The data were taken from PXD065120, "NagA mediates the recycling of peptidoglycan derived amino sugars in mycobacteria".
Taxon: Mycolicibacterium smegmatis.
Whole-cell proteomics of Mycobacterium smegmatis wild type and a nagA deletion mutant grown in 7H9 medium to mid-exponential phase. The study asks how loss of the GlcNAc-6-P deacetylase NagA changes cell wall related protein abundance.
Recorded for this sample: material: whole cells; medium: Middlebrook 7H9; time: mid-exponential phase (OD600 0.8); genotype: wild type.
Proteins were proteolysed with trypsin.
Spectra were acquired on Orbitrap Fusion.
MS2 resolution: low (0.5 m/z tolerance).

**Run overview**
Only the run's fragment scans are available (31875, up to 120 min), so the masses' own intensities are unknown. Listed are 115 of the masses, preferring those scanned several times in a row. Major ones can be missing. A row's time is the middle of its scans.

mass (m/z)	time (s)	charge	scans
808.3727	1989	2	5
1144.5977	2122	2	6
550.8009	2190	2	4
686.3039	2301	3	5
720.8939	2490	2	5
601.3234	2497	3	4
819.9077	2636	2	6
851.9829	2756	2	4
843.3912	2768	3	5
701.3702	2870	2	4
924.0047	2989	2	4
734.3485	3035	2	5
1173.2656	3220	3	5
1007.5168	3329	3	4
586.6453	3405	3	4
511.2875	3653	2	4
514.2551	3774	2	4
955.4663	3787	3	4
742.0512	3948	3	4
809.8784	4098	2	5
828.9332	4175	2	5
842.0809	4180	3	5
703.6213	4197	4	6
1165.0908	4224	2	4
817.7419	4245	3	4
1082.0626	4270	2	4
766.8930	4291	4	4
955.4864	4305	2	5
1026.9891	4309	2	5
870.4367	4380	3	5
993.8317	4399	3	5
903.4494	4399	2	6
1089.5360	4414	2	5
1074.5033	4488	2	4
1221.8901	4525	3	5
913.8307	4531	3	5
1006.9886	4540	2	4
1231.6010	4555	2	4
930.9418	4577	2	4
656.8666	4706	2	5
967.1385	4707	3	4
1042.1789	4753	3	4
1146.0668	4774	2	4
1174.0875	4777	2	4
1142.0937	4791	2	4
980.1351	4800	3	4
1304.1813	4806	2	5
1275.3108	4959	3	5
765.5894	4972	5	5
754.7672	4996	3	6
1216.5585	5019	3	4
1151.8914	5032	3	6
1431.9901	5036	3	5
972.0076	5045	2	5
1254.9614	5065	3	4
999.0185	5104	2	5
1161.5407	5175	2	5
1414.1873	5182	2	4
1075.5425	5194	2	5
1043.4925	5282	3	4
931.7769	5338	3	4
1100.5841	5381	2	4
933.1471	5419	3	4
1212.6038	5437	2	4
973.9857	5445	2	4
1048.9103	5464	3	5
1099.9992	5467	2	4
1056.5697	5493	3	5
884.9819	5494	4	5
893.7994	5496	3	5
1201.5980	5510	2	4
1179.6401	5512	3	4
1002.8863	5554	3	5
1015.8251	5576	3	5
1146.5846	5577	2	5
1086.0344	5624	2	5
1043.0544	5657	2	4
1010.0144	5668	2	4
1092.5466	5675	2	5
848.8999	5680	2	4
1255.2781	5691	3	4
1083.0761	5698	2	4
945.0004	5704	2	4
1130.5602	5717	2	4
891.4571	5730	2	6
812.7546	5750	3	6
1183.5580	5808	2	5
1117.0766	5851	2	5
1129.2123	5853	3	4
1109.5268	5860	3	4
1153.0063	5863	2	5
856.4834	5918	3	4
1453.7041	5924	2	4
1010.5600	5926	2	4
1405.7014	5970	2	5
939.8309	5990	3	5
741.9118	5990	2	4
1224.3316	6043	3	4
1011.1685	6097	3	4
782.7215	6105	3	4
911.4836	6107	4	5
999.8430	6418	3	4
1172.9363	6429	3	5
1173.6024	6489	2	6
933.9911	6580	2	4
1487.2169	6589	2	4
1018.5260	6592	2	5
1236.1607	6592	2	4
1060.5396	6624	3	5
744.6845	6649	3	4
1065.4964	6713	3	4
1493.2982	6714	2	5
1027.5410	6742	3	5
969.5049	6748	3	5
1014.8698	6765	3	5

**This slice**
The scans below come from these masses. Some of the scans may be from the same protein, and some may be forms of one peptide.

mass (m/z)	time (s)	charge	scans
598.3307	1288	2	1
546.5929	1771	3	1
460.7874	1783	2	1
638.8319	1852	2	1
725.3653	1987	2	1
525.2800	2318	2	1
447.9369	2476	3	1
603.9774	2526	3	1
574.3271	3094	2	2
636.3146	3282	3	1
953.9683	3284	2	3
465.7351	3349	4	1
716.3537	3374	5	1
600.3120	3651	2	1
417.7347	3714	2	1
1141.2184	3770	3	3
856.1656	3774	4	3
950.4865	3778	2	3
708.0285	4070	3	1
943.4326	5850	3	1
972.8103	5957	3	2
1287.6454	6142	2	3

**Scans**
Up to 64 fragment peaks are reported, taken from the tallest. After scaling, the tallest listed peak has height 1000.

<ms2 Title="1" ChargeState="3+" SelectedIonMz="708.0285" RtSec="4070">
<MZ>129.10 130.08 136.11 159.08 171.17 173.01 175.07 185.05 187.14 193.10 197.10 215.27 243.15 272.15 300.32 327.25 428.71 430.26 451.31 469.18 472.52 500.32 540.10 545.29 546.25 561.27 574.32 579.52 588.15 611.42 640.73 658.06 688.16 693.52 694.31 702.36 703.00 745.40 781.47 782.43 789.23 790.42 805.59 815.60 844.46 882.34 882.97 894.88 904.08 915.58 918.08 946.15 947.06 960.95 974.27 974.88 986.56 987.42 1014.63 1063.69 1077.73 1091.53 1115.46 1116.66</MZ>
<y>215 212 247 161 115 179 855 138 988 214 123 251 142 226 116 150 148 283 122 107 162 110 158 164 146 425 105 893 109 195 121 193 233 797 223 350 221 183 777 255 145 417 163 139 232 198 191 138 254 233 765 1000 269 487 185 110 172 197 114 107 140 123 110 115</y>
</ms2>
Peak annotations: 187.14 a2, 579.52 y14+++, 175.07 y1, 781.47 b13++, 918.08 b16++, 561.27 y5, 790.42 y13++, 702.36 p-H2O+++, 430.26 y4, 215.27 b2, 272.15 b3, 882.34 b15++, 611.42 y10++, 745.40 a7, 197.10 b2-H2O, 1091.53 y9-NH3, 451.31 b8++, 1014.63 b9
Suggested sequence: TLGDRETQLFREDMAALR (very strong)

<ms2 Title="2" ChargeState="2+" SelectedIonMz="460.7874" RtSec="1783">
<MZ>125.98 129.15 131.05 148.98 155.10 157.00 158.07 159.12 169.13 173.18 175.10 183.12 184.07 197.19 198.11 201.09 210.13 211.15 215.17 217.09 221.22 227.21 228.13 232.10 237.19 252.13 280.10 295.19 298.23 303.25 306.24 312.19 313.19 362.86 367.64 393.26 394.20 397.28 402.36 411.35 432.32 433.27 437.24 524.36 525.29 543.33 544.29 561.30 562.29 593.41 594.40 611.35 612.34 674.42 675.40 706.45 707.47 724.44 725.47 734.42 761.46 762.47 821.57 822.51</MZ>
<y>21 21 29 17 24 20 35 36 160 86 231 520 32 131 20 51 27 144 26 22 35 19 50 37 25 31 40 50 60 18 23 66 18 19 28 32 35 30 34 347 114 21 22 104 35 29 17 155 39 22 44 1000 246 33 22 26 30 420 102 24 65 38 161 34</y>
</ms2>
Peak annotations: 611.35 y5, 724.44 y6, 411.35 y3, 612.34 y5 iso1, 175.10 y1, 821.57 y7, 169.13 a2, 197.19 b2, 524.36 y4, 725.47 y6 iso1, 312.19 y2, 295.19 y2-NH3, 594.40 y5-NH3, 394.20 y3-NH3, 158.07 y1-NH3, 525.29 y4 iso1, 822.51 y7 iso1, 393.26 y3-H2O, 397.28 b4, 707.47 y6-NH3, 706.45 y6-H2O, 306.24 y5++, 593.41 y5-H2O
Suggested sequence: VPISIVHR (very strong)

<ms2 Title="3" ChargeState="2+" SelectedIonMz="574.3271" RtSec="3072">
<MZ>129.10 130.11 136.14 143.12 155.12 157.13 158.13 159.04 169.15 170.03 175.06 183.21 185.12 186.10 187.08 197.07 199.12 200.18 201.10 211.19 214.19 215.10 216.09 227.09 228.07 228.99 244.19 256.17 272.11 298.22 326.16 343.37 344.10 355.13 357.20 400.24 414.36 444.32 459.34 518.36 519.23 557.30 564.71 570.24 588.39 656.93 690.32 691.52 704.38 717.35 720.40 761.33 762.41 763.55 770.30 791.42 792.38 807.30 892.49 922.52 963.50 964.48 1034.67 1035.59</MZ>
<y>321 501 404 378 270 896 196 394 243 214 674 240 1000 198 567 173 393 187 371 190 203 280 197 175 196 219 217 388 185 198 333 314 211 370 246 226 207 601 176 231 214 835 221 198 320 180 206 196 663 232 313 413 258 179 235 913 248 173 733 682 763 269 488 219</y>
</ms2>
Peak annotations: 185.12 b2, 791.42 y7, 157.13 a2, 557.30 y5, 963.50 y9, 892.49 y8, 175.06 y1, 704.38 y6, 444.32 y4 or b5, 1034.67 y10, 256.17 b3, 343.37 y3, 964.48 y9 iso1, 792.38 y7 iso1, 357.20 b4, 1035.59 y10 iso1, 228.07 a3 or y2-H2O
Suggested sequence: IAATSFITPAR (very strong)

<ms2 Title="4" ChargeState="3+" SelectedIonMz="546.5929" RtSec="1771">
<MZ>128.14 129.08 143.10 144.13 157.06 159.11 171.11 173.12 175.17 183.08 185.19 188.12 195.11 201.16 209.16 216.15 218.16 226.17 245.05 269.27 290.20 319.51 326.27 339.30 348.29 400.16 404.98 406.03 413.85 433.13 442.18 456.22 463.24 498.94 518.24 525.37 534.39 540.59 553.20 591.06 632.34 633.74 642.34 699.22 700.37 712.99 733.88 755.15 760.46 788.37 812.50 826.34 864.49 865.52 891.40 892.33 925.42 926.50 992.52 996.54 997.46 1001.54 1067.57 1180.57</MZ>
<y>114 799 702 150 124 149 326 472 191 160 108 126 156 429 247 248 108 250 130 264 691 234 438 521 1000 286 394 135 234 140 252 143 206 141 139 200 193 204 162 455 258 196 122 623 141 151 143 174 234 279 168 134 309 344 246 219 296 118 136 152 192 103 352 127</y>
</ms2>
Peak annotations: 348.29 b6++, 129.08 y1-H2O, 699.22 y6, 404.98 b7-H2O++, 171.11 y3++, 400.16 b3, 269.27 b4++, 413.85 b7++ or y11+++, 540.59 p-H2O+++, 812.50 y7, 996.54 b9, 159.11 immonium W, 456.22 y4, 498.94 b9++, 700.37 y6 iso1, 826.34 b7, 642.34 y5
Suggested sequence: HYVHTGMIGWDGHK (very strong)

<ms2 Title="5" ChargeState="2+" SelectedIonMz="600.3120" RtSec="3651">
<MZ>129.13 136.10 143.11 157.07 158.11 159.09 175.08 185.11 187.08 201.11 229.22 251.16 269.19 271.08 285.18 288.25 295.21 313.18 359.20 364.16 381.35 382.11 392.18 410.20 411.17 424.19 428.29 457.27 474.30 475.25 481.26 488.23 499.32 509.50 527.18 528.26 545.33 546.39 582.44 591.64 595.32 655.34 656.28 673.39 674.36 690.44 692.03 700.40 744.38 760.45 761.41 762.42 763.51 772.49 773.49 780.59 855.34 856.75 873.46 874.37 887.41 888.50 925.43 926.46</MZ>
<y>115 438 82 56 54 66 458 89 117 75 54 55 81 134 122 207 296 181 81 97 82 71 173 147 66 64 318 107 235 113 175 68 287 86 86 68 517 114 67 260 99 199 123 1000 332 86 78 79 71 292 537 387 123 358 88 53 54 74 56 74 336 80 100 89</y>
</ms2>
Peak annotations: 545.33 y5, 175.08 y1, 591.64 p-H2O++, 474.30 y4, 655.34 b6, 187.08 b2, 546.39 y5 iso1, 457.27 y4-NH3, 925.43 y8-NH3, 159.09 a2, 157.07 y1-H2O
Suggested sequence: ADALFHALADR (moderate)

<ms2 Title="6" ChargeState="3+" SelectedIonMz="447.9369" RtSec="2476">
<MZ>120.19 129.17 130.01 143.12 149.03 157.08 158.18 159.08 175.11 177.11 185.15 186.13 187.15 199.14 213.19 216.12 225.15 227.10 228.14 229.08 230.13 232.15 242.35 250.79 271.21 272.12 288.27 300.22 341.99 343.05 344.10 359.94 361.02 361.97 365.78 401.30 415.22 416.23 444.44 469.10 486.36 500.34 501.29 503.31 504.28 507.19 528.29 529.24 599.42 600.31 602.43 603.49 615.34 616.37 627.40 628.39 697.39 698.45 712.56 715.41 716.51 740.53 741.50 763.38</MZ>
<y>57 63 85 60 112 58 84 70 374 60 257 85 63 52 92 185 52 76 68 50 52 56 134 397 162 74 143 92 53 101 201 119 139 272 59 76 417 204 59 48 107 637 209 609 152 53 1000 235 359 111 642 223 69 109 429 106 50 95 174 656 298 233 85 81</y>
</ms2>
Peak annotations: 528.29 b5, 715.41 y6, 602.43 y5, 500.34 a5, 503.31 y4, 627.40 b6, 415.22 b4, 175.11 y1, 716.51 y6 iso1, 361.97 b7-H2O++, 529.24 b5 iso1, 740.53 b7, 603.49 y5 iso1, 416.23 y3, 216.12 a2, 271.21 y2-NH3, 504.28 y4 iso1, 288.27 y2, 628.39 b6 iso1, 698.45 y6-NH3, 741.50 b7 iso1, 227.10 b2-NH3, 157.08 y1-H2O
Suggested sequence: SRGNLVLVSQLR (very strong)

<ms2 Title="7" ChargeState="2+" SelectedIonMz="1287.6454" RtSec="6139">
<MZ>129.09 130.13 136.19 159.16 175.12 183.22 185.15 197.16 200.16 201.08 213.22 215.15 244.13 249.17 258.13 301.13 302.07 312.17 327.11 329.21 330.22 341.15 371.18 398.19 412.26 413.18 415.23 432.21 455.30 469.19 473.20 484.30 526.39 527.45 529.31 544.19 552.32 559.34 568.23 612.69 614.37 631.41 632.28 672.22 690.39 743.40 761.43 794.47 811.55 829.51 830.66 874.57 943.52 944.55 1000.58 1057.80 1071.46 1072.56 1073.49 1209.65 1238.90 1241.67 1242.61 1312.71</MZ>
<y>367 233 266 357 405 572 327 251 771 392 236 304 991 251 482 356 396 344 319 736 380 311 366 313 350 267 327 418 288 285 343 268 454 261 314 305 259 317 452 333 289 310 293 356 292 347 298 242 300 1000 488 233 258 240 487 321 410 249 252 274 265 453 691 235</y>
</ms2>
Peak annotations: 829.51 y7, 244.13 y2, 200.16 b2, 329.21 b3, 830.66 y7 iso1, 1000.58 y9, 1241.67 y12, 432.21 y4, 1071.46 y10, 129.09 y1-H2O, 159.16 immonium W, 301.13 a3, 312.17 b3-NH3, 811.55 y7-H2O, 761.43 b7, 690.39 b6, 943.52 y8, 1073.49 b10-NH3, 1312.71 y13
Suggested sequence: AQEITFASELTAAGLAGNPNWSTPK (very strong)

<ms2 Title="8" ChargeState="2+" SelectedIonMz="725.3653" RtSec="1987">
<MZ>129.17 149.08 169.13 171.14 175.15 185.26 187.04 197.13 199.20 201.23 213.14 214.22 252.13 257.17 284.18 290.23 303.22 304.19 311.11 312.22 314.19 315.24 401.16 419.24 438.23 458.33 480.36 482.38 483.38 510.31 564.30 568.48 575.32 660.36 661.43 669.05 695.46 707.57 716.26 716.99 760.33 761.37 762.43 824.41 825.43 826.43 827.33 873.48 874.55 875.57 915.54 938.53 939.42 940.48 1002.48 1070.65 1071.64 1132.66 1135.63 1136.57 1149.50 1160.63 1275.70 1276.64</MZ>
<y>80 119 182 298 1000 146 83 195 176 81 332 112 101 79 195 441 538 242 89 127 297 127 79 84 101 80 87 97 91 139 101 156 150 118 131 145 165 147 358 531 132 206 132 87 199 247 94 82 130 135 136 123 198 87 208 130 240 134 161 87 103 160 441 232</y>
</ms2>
Peak annotations: 175.15 y1, 290.23 y2, 1275.70 b11, 716.26 p-H2O++, 171.14 b2, 1276.64 b11 iso1, 1002.48 y8-NH3, 284.18 b3, 1160.63 b10, 575.32 y4 or b6, 669.05 y11++, 510.31 y8++, 875.57 y6 or b8, 1132.66 a10, 1149.50 y9-NH3, 438.23 y6++ or b8++, 419.24 y3, 401.16 y3-H2O
Suggested sequence: LGLFSGHYREDR (very strong)

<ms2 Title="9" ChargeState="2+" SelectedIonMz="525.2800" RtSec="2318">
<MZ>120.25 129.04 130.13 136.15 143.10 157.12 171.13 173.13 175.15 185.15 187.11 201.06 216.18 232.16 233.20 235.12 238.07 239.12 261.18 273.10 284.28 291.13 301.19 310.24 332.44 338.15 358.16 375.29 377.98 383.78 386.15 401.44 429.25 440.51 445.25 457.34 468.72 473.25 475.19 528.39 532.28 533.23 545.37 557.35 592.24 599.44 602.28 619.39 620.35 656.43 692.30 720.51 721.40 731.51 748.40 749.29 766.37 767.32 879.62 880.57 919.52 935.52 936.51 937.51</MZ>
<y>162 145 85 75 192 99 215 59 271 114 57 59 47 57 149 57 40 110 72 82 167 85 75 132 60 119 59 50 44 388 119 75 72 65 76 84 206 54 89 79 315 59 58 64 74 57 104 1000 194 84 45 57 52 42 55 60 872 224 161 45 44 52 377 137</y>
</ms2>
Compared with scan 8, this peptide measures about 400.17 Da lighter. The peaks in common include that scan's b2, b3 and y1. Shifted by that mass, divided by the ion's charge: that scan's y8++ to 310.24 (y5++ here), y11++ to 468.72 (y8++ here).
Peak annotations: 619.39 y5, 766.37 y6, 383.78 y6++, 936.51 y8, 532.28 y4, 175.15 y1, 767.32 y6 iso1, 171.13 b2, 468.72 y8++, 620.35 y5 iso1, 143.10 a2, 284.28 b3, 120.25 immonium F, 937.51 y8 iso1, 310.24 y5++, 338.15 y2, 602.28 y5-NH3, 157.12 y1-H2O, 475.19 y3, 457.34 y3-H2O, 136.15 immonium Y, 557.35 b6-H2O, 749.29 y6-NH3, 533.23 y4 iso1, 748.40 y6-H2O, 919.52 y8-NH3
Suggested sequence: LGLFSGHYR (very strong)

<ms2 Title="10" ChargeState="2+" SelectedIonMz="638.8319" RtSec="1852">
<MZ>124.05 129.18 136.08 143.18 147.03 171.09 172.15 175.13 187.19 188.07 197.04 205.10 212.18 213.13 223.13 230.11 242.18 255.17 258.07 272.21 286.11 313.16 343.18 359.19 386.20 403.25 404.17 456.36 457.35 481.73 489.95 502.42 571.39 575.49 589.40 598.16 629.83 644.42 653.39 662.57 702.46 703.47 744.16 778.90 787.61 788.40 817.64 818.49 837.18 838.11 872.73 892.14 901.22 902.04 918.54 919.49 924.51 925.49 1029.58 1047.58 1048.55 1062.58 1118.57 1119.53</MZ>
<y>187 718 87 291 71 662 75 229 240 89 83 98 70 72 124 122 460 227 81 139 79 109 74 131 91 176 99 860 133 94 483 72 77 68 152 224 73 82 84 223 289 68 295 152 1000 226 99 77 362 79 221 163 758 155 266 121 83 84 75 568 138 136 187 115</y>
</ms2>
Peak annotations: 1047.58 y9, 702.46 y6, 918.54 y8, 175.13 y1, 403.25 y3, 589.40 y5, 1048.55 y9 iso1, 359.19 b3, 230.11 b2, 919.49 y8 iso1, 386.20 y3-NH3, 286.11 y5-H2O++, 571.39 y5-H2O, 1029.58 y9-H2O, 629.83 p-H2O++, 213.13 b2-NH3, 502.42 y4, 212.18 b2-H2O, 575.49 b5, 703.47 y6 iso1
Suggested sequence: TKETDLSVPMR (very strong)

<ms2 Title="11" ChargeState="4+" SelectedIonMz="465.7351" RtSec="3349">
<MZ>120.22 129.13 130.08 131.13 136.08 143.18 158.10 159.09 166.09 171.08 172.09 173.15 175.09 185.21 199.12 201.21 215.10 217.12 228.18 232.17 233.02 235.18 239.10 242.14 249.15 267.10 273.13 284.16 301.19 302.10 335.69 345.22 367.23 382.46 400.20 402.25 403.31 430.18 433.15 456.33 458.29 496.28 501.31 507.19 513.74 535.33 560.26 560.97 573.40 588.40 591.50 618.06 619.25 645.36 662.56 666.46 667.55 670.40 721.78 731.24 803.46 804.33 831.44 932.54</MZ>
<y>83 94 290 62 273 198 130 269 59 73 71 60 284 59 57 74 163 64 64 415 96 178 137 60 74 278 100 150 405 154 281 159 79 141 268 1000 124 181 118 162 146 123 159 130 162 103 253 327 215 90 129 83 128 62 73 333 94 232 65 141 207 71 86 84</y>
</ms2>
Peak annotations: 402.25 y4, 232.17 y2, 666.46 y11++, 175.09 y1, 136.08 immonium Y, 159.09 immonium W, 400.20 b3, 560.26 y9++, 670.40 y6-NH3, 235.18 a2, 215.10 y2-NH3, 513.74 b8++, 501.31 y5, 345.22 y3, 158.10 y1-NH3, 403.31 y4 iso1, 496.28 y8++, 120.22 immonium F, 618.06 y10++
Suggested sequence: VYHEPDERFWVGIGR (very strong)

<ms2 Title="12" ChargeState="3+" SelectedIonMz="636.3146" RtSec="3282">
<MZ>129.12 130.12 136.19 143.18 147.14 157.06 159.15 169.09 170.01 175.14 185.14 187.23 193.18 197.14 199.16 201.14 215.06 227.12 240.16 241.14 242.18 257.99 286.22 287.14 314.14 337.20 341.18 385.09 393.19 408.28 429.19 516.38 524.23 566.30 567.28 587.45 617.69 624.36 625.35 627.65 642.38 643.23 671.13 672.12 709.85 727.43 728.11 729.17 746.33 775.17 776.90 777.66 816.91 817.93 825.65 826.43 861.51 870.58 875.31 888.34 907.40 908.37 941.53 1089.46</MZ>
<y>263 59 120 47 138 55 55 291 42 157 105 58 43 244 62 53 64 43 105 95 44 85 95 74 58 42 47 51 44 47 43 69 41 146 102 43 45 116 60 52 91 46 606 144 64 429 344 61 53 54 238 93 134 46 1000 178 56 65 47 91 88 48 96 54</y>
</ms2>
Peak annotations: 825.65 y14++, 671.13 y11++, 727.43 y12++, 776.90 y13++, 175.14 y1, 566.30 y4, 816.91 y14-NH3++ or y14-H2O++, 136.19 immonium Y, 624.36 b6, 240.16 b2-H2O, 286.22 y2-H2O, 642.38 y10++, 907.40 y7, 257.99 b2, 625.35 b6 iso1, 157.06 y1-H2O, 908.37 y7 iso1, 337.20 b3-H2O
Suggested sequence: EQPVLGGYRPEDYVER (very strong)

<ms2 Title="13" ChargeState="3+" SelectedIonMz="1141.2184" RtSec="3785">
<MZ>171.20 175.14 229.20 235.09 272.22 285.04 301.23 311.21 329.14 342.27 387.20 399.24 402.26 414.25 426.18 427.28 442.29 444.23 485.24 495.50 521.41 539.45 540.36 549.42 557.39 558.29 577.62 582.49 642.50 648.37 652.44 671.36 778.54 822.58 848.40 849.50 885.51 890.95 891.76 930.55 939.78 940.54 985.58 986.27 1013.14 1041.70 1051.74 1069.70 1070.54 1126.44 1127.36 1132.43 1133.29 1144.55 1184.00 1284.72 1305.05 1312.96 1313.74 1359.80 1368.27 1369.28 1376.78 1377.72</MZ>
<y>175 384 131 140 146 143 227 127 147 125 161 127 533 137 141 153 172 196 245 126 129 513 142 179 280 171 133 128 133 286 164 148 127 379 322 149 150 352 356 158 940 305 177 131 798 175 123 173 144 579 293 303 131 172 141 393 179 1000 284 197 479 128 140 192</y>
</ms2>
Peak annotations: 1312.96 y25++, 939.78 y17++, 1013.14 y18++, 1126.44 y20++, 175.14 y1, 822.58 y15++, 890.95 y16++, 848.40 y8, 648.37 y6, 557.39 b6, 301.23 a4, 444.23 y4-H2O, 1377.72 y13, 985.58 y9, 171.20 b2, 1069.70 y19++, 442.29 b5, 652.44 b7-H2O, 849.50 y8 iso1, 329.14 b4, 272.22 b3, 1184.00 b23++ or y21++, 1376.78 y26++, 311.21 b4-H2O
Suggested sequence: IGTGLDIQGGGSDLIFPHHEYSAAHAESVTGER (very strong)

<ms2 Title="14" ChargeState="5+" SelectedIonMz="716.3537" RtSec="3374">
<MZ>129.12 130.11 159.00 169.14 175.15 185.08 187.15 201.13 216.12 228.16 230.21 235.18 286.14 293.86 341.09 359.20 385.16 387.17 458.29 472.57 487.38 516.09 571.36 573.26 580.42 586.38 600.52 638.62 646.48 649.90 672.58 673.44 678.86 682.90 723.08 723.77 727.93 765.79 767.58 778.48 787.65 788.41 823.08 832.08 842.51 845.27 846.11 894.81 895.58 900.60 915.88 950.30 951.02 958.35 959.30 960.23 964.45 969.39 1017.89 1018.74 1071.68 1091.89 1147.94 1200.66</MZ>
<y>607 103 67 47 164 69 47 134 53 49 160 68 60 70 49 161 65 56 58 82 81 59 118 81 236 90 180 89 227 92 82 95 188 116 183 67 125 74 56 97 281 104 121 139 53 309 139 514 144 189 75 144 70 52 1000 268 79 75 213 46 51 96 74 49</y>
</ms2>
Compared with scan 13, the neutral mass is about 156.10 Da heavier. Recurring here: scan 13's y1. Moved by the same mass, divided by the ion's charge: scan 13's y15++ to 900.60 (y16++ here), y17++ to 1017.89 (y18++ here).
Peak annotations: 646.48 y17+++, 1017.89 y18++, 900.60 y16++, 678.86 y18+++, 175.15 y1, 359.20 y6++, 832.08 y15++, 727.93 y19+++, 571.36 y10++, 586.38 b13++, 767.58 y14++, 958.35 b19++
Suggested sequence: IGTGLDIQGGGSDLIFPHHEYSAAHAESVTGERR (strong)

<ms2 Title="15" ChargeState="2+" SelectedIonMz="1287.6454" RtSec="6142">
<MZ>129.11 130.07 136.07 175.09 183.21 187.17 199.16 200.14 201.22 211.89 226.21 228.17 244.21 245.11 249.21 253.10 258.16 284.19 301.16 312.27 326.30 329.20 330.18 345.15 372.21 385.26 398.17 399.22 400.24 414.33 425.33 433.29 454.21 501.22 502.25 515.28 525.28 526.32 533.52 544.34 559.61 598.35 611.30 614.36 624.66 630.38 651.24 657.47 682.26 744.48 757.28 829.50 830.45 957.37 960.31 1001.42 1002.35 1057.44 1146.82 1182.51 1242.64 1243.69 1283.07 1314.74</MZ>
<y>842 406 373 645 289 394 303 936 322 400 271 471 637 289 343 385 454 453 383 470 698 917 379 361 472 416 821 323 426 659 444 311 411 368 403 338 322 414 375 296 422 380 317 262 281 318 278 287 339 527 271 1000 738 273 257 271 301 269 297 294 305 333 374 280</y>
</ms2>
Same precursor as scan 7 and at about the same time. Recurring here: scan 7's b2, b3, y2 and y7.
Peak annotations: 829.50 y7, 200.14 b2, 329.20 b3, 129.11 y1-H2O, 244.21 y2, 744.48 b7-NH3, 425.33 b4-NH3, 526.32 b5-NH3, 301.16 a3, 345.15 y3, 525.28 b5-H2O, 183.21 b2-NH3, 226.21 y2-H2O, 960.31 b9-NH3
Suggested sequence: AQEITFASELTAAGLAGNPNWSTPK (weak)

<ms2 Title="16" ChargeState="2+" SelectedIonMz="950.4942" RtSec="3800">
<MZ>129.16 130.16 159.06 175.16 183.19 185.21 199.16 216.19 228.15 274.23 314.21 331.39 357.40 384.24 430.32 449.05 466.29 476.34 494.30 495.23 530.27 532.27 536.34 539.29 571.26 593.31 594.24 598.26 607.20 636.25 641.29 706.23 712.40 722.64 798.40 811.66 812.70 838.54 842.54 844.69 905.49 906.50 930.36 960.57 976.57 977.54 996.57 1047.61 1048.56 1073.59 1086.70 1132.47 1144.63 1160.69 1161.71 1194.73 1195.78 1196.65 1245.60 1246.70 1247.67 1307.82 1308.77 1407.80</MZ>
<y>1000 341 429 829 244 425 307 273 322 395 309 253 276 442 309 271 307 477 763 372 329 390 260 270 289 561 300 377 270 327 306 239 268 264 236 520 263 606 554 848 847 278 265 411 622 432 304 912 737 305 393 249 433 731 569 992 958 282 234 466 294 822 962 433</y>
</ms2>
Peak annotations: 1047.61 y11, 905.49 y9, 175.16 y1 or a2, 1307.82 y13, 494.30 b4, 1048.56 y11 iso1, 1160.69 y12, 976.57 y10, 1161.71 y12 iso1, 593.31 b5, 476.34 b4-H2O, 977.54 y10 iso1, 185.21 b2-H2O, 274.23 y2, 314.21 b3-NH3, 466.29 a4, 712.40 a6, 331.39 b3, 706.23 b14++
Suggested sequence: SDKYVFIAAGSAVTSEVR (very strong)

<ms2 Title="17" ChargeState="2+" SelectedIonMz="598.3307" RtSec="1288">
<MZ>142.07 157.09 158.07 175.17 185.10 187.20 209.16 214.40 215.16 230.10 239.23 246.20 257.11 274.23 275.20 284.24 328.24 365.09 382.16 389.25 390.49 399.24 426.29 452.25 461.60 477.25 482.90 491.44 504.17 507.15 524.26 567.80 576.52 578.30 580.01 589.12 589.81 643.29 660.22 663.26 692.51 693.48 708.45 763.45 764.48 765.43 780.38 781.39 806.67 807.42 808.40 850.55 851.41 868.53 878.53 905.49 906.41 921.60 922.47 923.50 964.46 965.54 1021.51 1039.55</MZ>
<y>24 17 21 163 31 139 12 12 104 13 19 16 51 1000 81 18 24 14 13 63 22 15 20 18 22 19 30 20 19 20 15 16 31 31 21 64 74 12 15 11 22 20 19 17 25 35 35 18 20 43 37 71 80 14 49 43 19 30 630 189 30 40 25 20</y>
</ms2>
Peak annotations: 274.23 y2, 922.47 b8, 923.50 b8 iso1, 175.17 y1, 187.20 a2, 215.16 b2, 851.41 y7-NH3, 850.55 y7-H2O, 389.25 y3, 257.11 y2-NH3, 807.42 b7, 905.49 b8-NH3, 780.38 y6-NH3, 964.46 y8-NH3, 1021.51 b9, 328.24 b3, 692.51 b6, 158.07 y1-NH3, 906.41 b8-NH3 iso1, 781.39 y6-NH3 iso1
Suggested sequence: TLIAHRDDVR (very strong)

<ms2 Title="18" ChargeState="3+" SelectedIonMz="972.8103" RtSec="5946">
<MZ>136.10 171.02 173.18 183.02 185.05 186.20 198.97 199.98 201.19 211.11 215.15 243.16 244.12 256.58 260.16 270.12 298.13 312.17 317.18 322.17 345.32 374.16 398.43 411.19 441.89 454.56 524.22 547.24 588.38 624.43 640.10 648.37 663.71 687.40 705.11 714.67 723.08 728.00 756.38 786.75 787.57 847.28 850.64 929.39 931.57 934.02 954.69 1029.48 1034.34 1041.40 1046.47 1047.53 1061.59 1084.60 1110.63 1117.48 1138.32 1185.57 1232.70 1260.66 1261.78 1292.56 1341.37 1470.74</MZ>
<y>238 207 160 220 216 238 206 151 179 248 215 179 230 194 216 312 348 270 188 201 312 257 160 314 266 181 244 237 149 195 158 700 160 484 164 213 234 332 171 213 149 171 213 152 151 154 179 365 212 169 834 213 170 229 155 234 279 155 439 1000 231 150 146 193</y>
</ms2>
Peak annotations: 1046.47 y9, 648.37 y5, 1232.70 y11, 1029.48 y9-NH3, 728.00 b13-H2O++, 374.16 b3, 723.08 y13++, 1117.48 y10, 1047.53 y9 iso1, 1034.34 b19++, 322.17 y2, 624.43 b5, 243.16 b2-H2O, 847.28 y15++, 1110.63 b10
Suggested sequence: FLILHNDGAENFTLVDAPVSDPNDFR (strong)

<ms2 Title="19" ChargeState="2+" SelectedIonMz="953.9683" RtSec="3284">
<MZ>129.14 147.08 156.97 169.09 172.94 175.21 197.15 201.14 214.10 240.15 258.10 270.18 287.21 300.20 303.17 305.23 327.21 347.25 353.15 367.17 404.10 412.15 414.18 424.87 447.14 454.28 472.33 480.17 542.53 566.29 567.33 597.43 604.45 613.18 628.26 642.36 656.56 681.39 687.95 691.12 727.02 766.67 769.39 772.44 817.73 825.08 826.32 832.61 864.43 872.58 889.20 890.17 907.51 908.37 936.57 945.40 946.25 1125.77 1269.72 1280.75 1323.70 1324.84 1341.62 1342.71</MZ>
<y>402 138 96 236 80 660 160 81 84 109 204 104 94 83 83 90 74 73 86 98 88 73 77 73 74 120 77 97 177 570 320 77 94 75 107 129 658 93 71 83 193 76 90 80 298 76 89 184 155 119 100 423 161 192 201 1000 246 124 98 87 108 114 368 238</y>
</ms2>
Same neutral mass as scan 12, at another charge and at about the same time. The peaks in common include scan 12's b2, y1, y4, y7 and y10++.
Peak annotations: 945.40 p-H2O++, 175.21 y1, 566.29 y4, 1341.62 b12, 1342.71 b12 iso1, 258.10 b2, 907.51 y7, 642.36 y10++, 454.28 b4, 240.15 b2-H2O, 1323.70 b12-H2O or y11-NH3, 287.21 y2-NH3, 681.39 b7 or y5, 327.21 a3
Suggested sequence: EQPVLGGYRPEDYVER (very strong)

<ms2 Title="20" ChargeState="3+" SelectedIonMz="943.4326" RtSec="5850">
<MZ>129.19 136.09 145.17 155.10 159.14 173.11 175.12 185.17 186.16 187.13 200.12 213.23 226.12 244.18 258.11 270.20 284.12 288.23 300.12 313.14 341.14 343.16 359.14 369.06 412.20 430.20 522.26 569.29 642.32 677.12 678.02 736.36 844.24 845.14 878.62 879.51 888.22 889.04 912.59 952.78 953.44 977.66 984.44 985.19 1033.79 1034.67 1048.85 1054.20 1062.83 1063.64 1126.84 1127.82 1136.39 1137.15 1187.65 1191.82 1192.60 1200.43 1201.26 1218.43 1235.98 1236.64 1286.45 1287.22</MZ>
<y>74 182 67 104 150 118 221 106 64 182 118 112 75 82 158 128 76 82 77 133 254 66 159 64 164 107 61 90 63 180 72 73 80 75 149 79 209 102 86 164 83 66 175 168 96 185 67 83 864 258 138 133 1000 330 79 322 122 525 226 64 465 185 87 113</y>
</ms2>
Peak annotations: 1136.39 y19++, 1062.83 y18++, 1200.43 y20++, 1235.98 y21++, 341.14 b4-H2O, 175.12 y1, 888.22 y15++, 136.09 immonium Y, 187.13 b2, 677.12 y11++, 412.20 b5-H2O, 952.78 y16++, 359.14 b4, 258.11 b3, 159.14 a2, 430.20 b5, 1033.79 y17++, 1286.45 y22++, 844.24 y14++, 736.36 y6, 369.06 y6++, 522.26 y4
Suggested sequence: ADATAQFGYESGYDRDTMLTLFAER (very strong)

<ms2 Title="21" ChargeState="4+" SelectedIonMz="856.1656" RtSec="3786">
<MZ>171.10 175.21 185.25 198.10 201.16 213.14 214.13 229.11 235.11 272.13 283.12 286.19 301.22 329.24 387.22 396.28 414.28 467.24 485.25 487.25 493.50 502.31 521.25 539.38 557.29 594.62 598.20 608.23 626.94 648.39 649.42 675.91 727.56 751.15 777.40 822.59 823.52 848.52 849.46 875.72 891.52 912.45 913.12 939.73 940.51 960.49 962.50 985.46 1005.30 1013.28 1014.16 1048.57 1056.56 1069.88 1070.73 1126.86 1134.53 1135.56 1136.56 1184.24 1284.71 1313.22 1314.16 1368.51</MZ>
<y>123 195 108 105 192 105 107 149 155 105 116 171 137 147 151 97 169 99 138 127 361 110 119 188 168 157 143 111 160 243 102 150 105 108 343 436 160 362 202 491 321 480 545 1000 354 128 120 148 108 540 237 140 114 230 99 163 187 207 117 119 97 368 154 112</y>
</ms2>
The same neutral mass as scan 13, at another charge and at about the same time. Shared peaks include scan 13's y1, y6, y8, y9, y15++, y17++, y18++ and y19++.
Peak annotations: 939.73 y17++, 1013.28 y18++, 875.72 y25+++, 912.45 b10, 822.59 y15++, 848.52 y8, 493.50 y9++, 777.40 y7, 648.39 y6, 1069.88 y19++, 849.46 y8 iso1, 175.21 y1, 539.38 b6-H2O, 286.19 y2-H2O, 414.28 a5, 557.29 b6, 626.94 y17+++, 594.62 y16+++, 675.91 y18+++, 985.46 y9, 329.24 b4, 301.22 a4, 171.10 b2, 1056.56 y10 or b12, 751.15 y20+++, 272.13 b3, 649.42 y6 iso1, 1284.71 b14
Suggested sequence: IGTGLDIQGGGSDLIFPHHEYSAAHAESVTGER (very strong)

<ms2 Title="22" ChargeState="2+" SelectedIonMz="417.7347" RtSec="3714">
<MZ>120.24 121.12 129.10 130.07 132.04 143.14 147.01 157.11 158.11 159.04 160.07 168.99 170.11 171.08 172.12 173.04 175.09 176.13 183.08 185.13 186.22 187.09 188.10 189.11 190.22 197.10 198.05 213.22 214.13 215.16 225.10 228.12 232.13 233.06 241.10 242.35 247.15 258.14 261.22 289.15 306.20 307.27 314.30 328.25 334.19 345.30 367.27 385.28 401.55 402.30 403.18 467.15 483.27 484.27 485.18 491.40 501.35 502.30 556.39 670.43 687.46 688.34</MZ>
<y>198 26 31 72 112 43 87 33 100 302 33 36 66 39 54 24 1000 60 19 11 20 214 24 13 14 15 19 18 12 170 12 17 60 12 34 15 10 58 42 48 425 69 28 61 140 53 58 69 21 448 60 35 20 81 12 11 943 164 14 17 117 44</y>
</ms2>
Compared with scan 11, this peptide measures about 1025.46 Da lighter. Shared peaks include that scan's y1, y2, y3, y4 and y5.
Peak annotations: 175.09 y1, 501.35 y5, 402.30 y4, 306.20 a2, 159.04 immonium W, 215.16 y2-NH3, 502.30 y5 iso1, 334.19 b2, 687.46 y6, 158.11 y1-NH3, 484.27 y5-NH3, 385.28 y4-NH3, 328.25 y3-NH3, 403.18 y4 iso1, 232.13 y2, 345.30 y3, 688.34 y6 iso1, 157.11 y1-H2O, 485.18 y5-NH3 iso1
Suggested sequence: FWVGIGR (very strong)

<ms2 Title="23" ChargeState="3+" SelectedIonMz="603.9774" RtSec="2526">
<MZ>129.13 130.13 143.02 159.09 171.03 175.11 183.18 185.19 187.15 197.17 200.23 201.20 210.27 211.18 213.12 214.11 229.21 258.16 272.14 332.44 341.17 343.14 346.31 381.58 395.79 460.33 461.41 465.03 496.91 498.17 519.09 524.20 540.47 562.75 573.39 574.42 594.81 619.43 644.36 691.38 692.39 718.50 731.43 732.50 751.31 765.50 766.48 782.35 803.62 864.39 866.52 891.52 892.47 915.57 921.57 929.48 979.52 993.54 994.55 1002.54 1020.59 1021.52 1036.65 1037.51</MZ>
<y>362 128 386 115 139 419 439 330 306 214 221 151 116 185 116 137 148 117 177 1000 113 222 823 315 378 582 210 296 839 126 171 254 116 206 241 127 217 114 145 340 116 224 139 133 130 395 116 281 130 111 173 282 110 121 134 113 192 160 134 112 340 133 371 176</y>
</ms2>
Peak annotations: 346.31 b6++, 460.33 y4, 175.11 y1, 395.79 b7++, 1020.59 y9, 691.38 b6, 891.52 y8, 573.39 y5, 197.17 b2-NH3, 461.41 y4 iso1, 644.36 y6, 731.43 y7, 214.11 b2, 1021.52 y9 iso1, 258.16 y2-H2O, 540.47 b9++, 692.39 b6 iso1, 159.09 immonium W, 619.43 b11++, 1002.54 y9-H2O, 892.47 y8 iso1
Suggested sequence: GRPGWHVEC[+57.0215]SAIALTR (very strong)

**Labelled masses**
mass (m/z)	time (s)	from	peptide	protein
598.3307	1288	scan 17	TLIAHRDDVR	Protease 2 (A0R4H9)
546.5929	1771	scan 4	HYVHTGMIGWDGHK	mshC
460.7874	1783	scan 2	VPISIVHR	Protease 2 (A0R4H9)
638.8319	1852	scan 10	TKETDLSVPMR	Protease 2 (A0R4H9)
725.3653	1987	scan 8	LGLFSGHYREDR	mshC
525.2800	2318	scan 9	LGLFSGHYR	mshC
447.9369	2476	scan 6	SRGNLVLVSQLR	mshC
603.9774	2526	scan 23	GRPGWHVEC[+57.0215]SAIALTR	mshC
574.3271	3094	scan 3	IAATSFITPAR	Protease 2 (A0R4H9)
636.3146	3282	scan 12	EQPVLGGYRPEDYVER	Protease 2 (A0R4H9)
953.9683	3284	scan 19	EQPVLGGYRPEDYVER	Protease 2 (A0R4H9)
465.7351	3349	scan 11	VYHEPDERFWVGIGR	Protease 2 (A0R4H9)
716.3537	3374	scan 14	IGTGLDIQGGGSDLIFPHHEYSAAHAESVTGERR	mshC
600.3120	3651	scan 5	ADALFHALADR (uncertain)	Transcriptional regulator (A0R732), if the peptide is right
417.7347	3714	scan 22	FWVGIGR	Protease 2 (A0R4H9)
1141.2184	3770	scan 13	IGTGLDIQGGGSDLIFPHHEYSAAHAESVTGER	mshC
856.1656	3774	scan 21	IGTGLDIQGGGSDLIFPHHEYSAAHAESVTGER	mshC
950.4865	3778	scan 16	SDKYVFIAAGSAVTSEVR	Protease 2 (A0R4H9)
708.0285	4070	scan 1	TLGDRETQLFREDMAALR	mshC
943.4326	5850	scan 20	ADATAQFGYESGYDRDTMLTLFAER	mshC
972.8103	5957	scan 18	FLILHNDGAENFTLVDAPVSDPNDFR	Protease 2 (A0R4H9)
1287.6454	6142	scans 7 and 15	AQEITFASELTAAGLAGNPNWSTPK	Protease 2 (A0R4H9)

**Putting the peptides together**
- Scans 1, 4, 6, 8, 9, 13, 14, 20, 21 and 23: 9 peptides of L-cysteine:1D-myo-inositol 2-amino-2-deoxy-alpha-D-glucopyranoside ligase (mshC, A0QZY0). These scans cover residues 102-119, 164-188, 223-272, 276-289, 293-304 and 315-326 of its 412 residues.
- Scans 2, 3, 7, 10, 11, 12, 16, 17, 18, 19 and 22: 10 peptides of Protease 2 (MSMEG_5839, A0R4H9). These scans cover residues 74-84, 231-245, 248-265, 301-336, 373-397, 400-410, 426-441 and 453-460 of its 718 residues. Scan 15 may belong here too.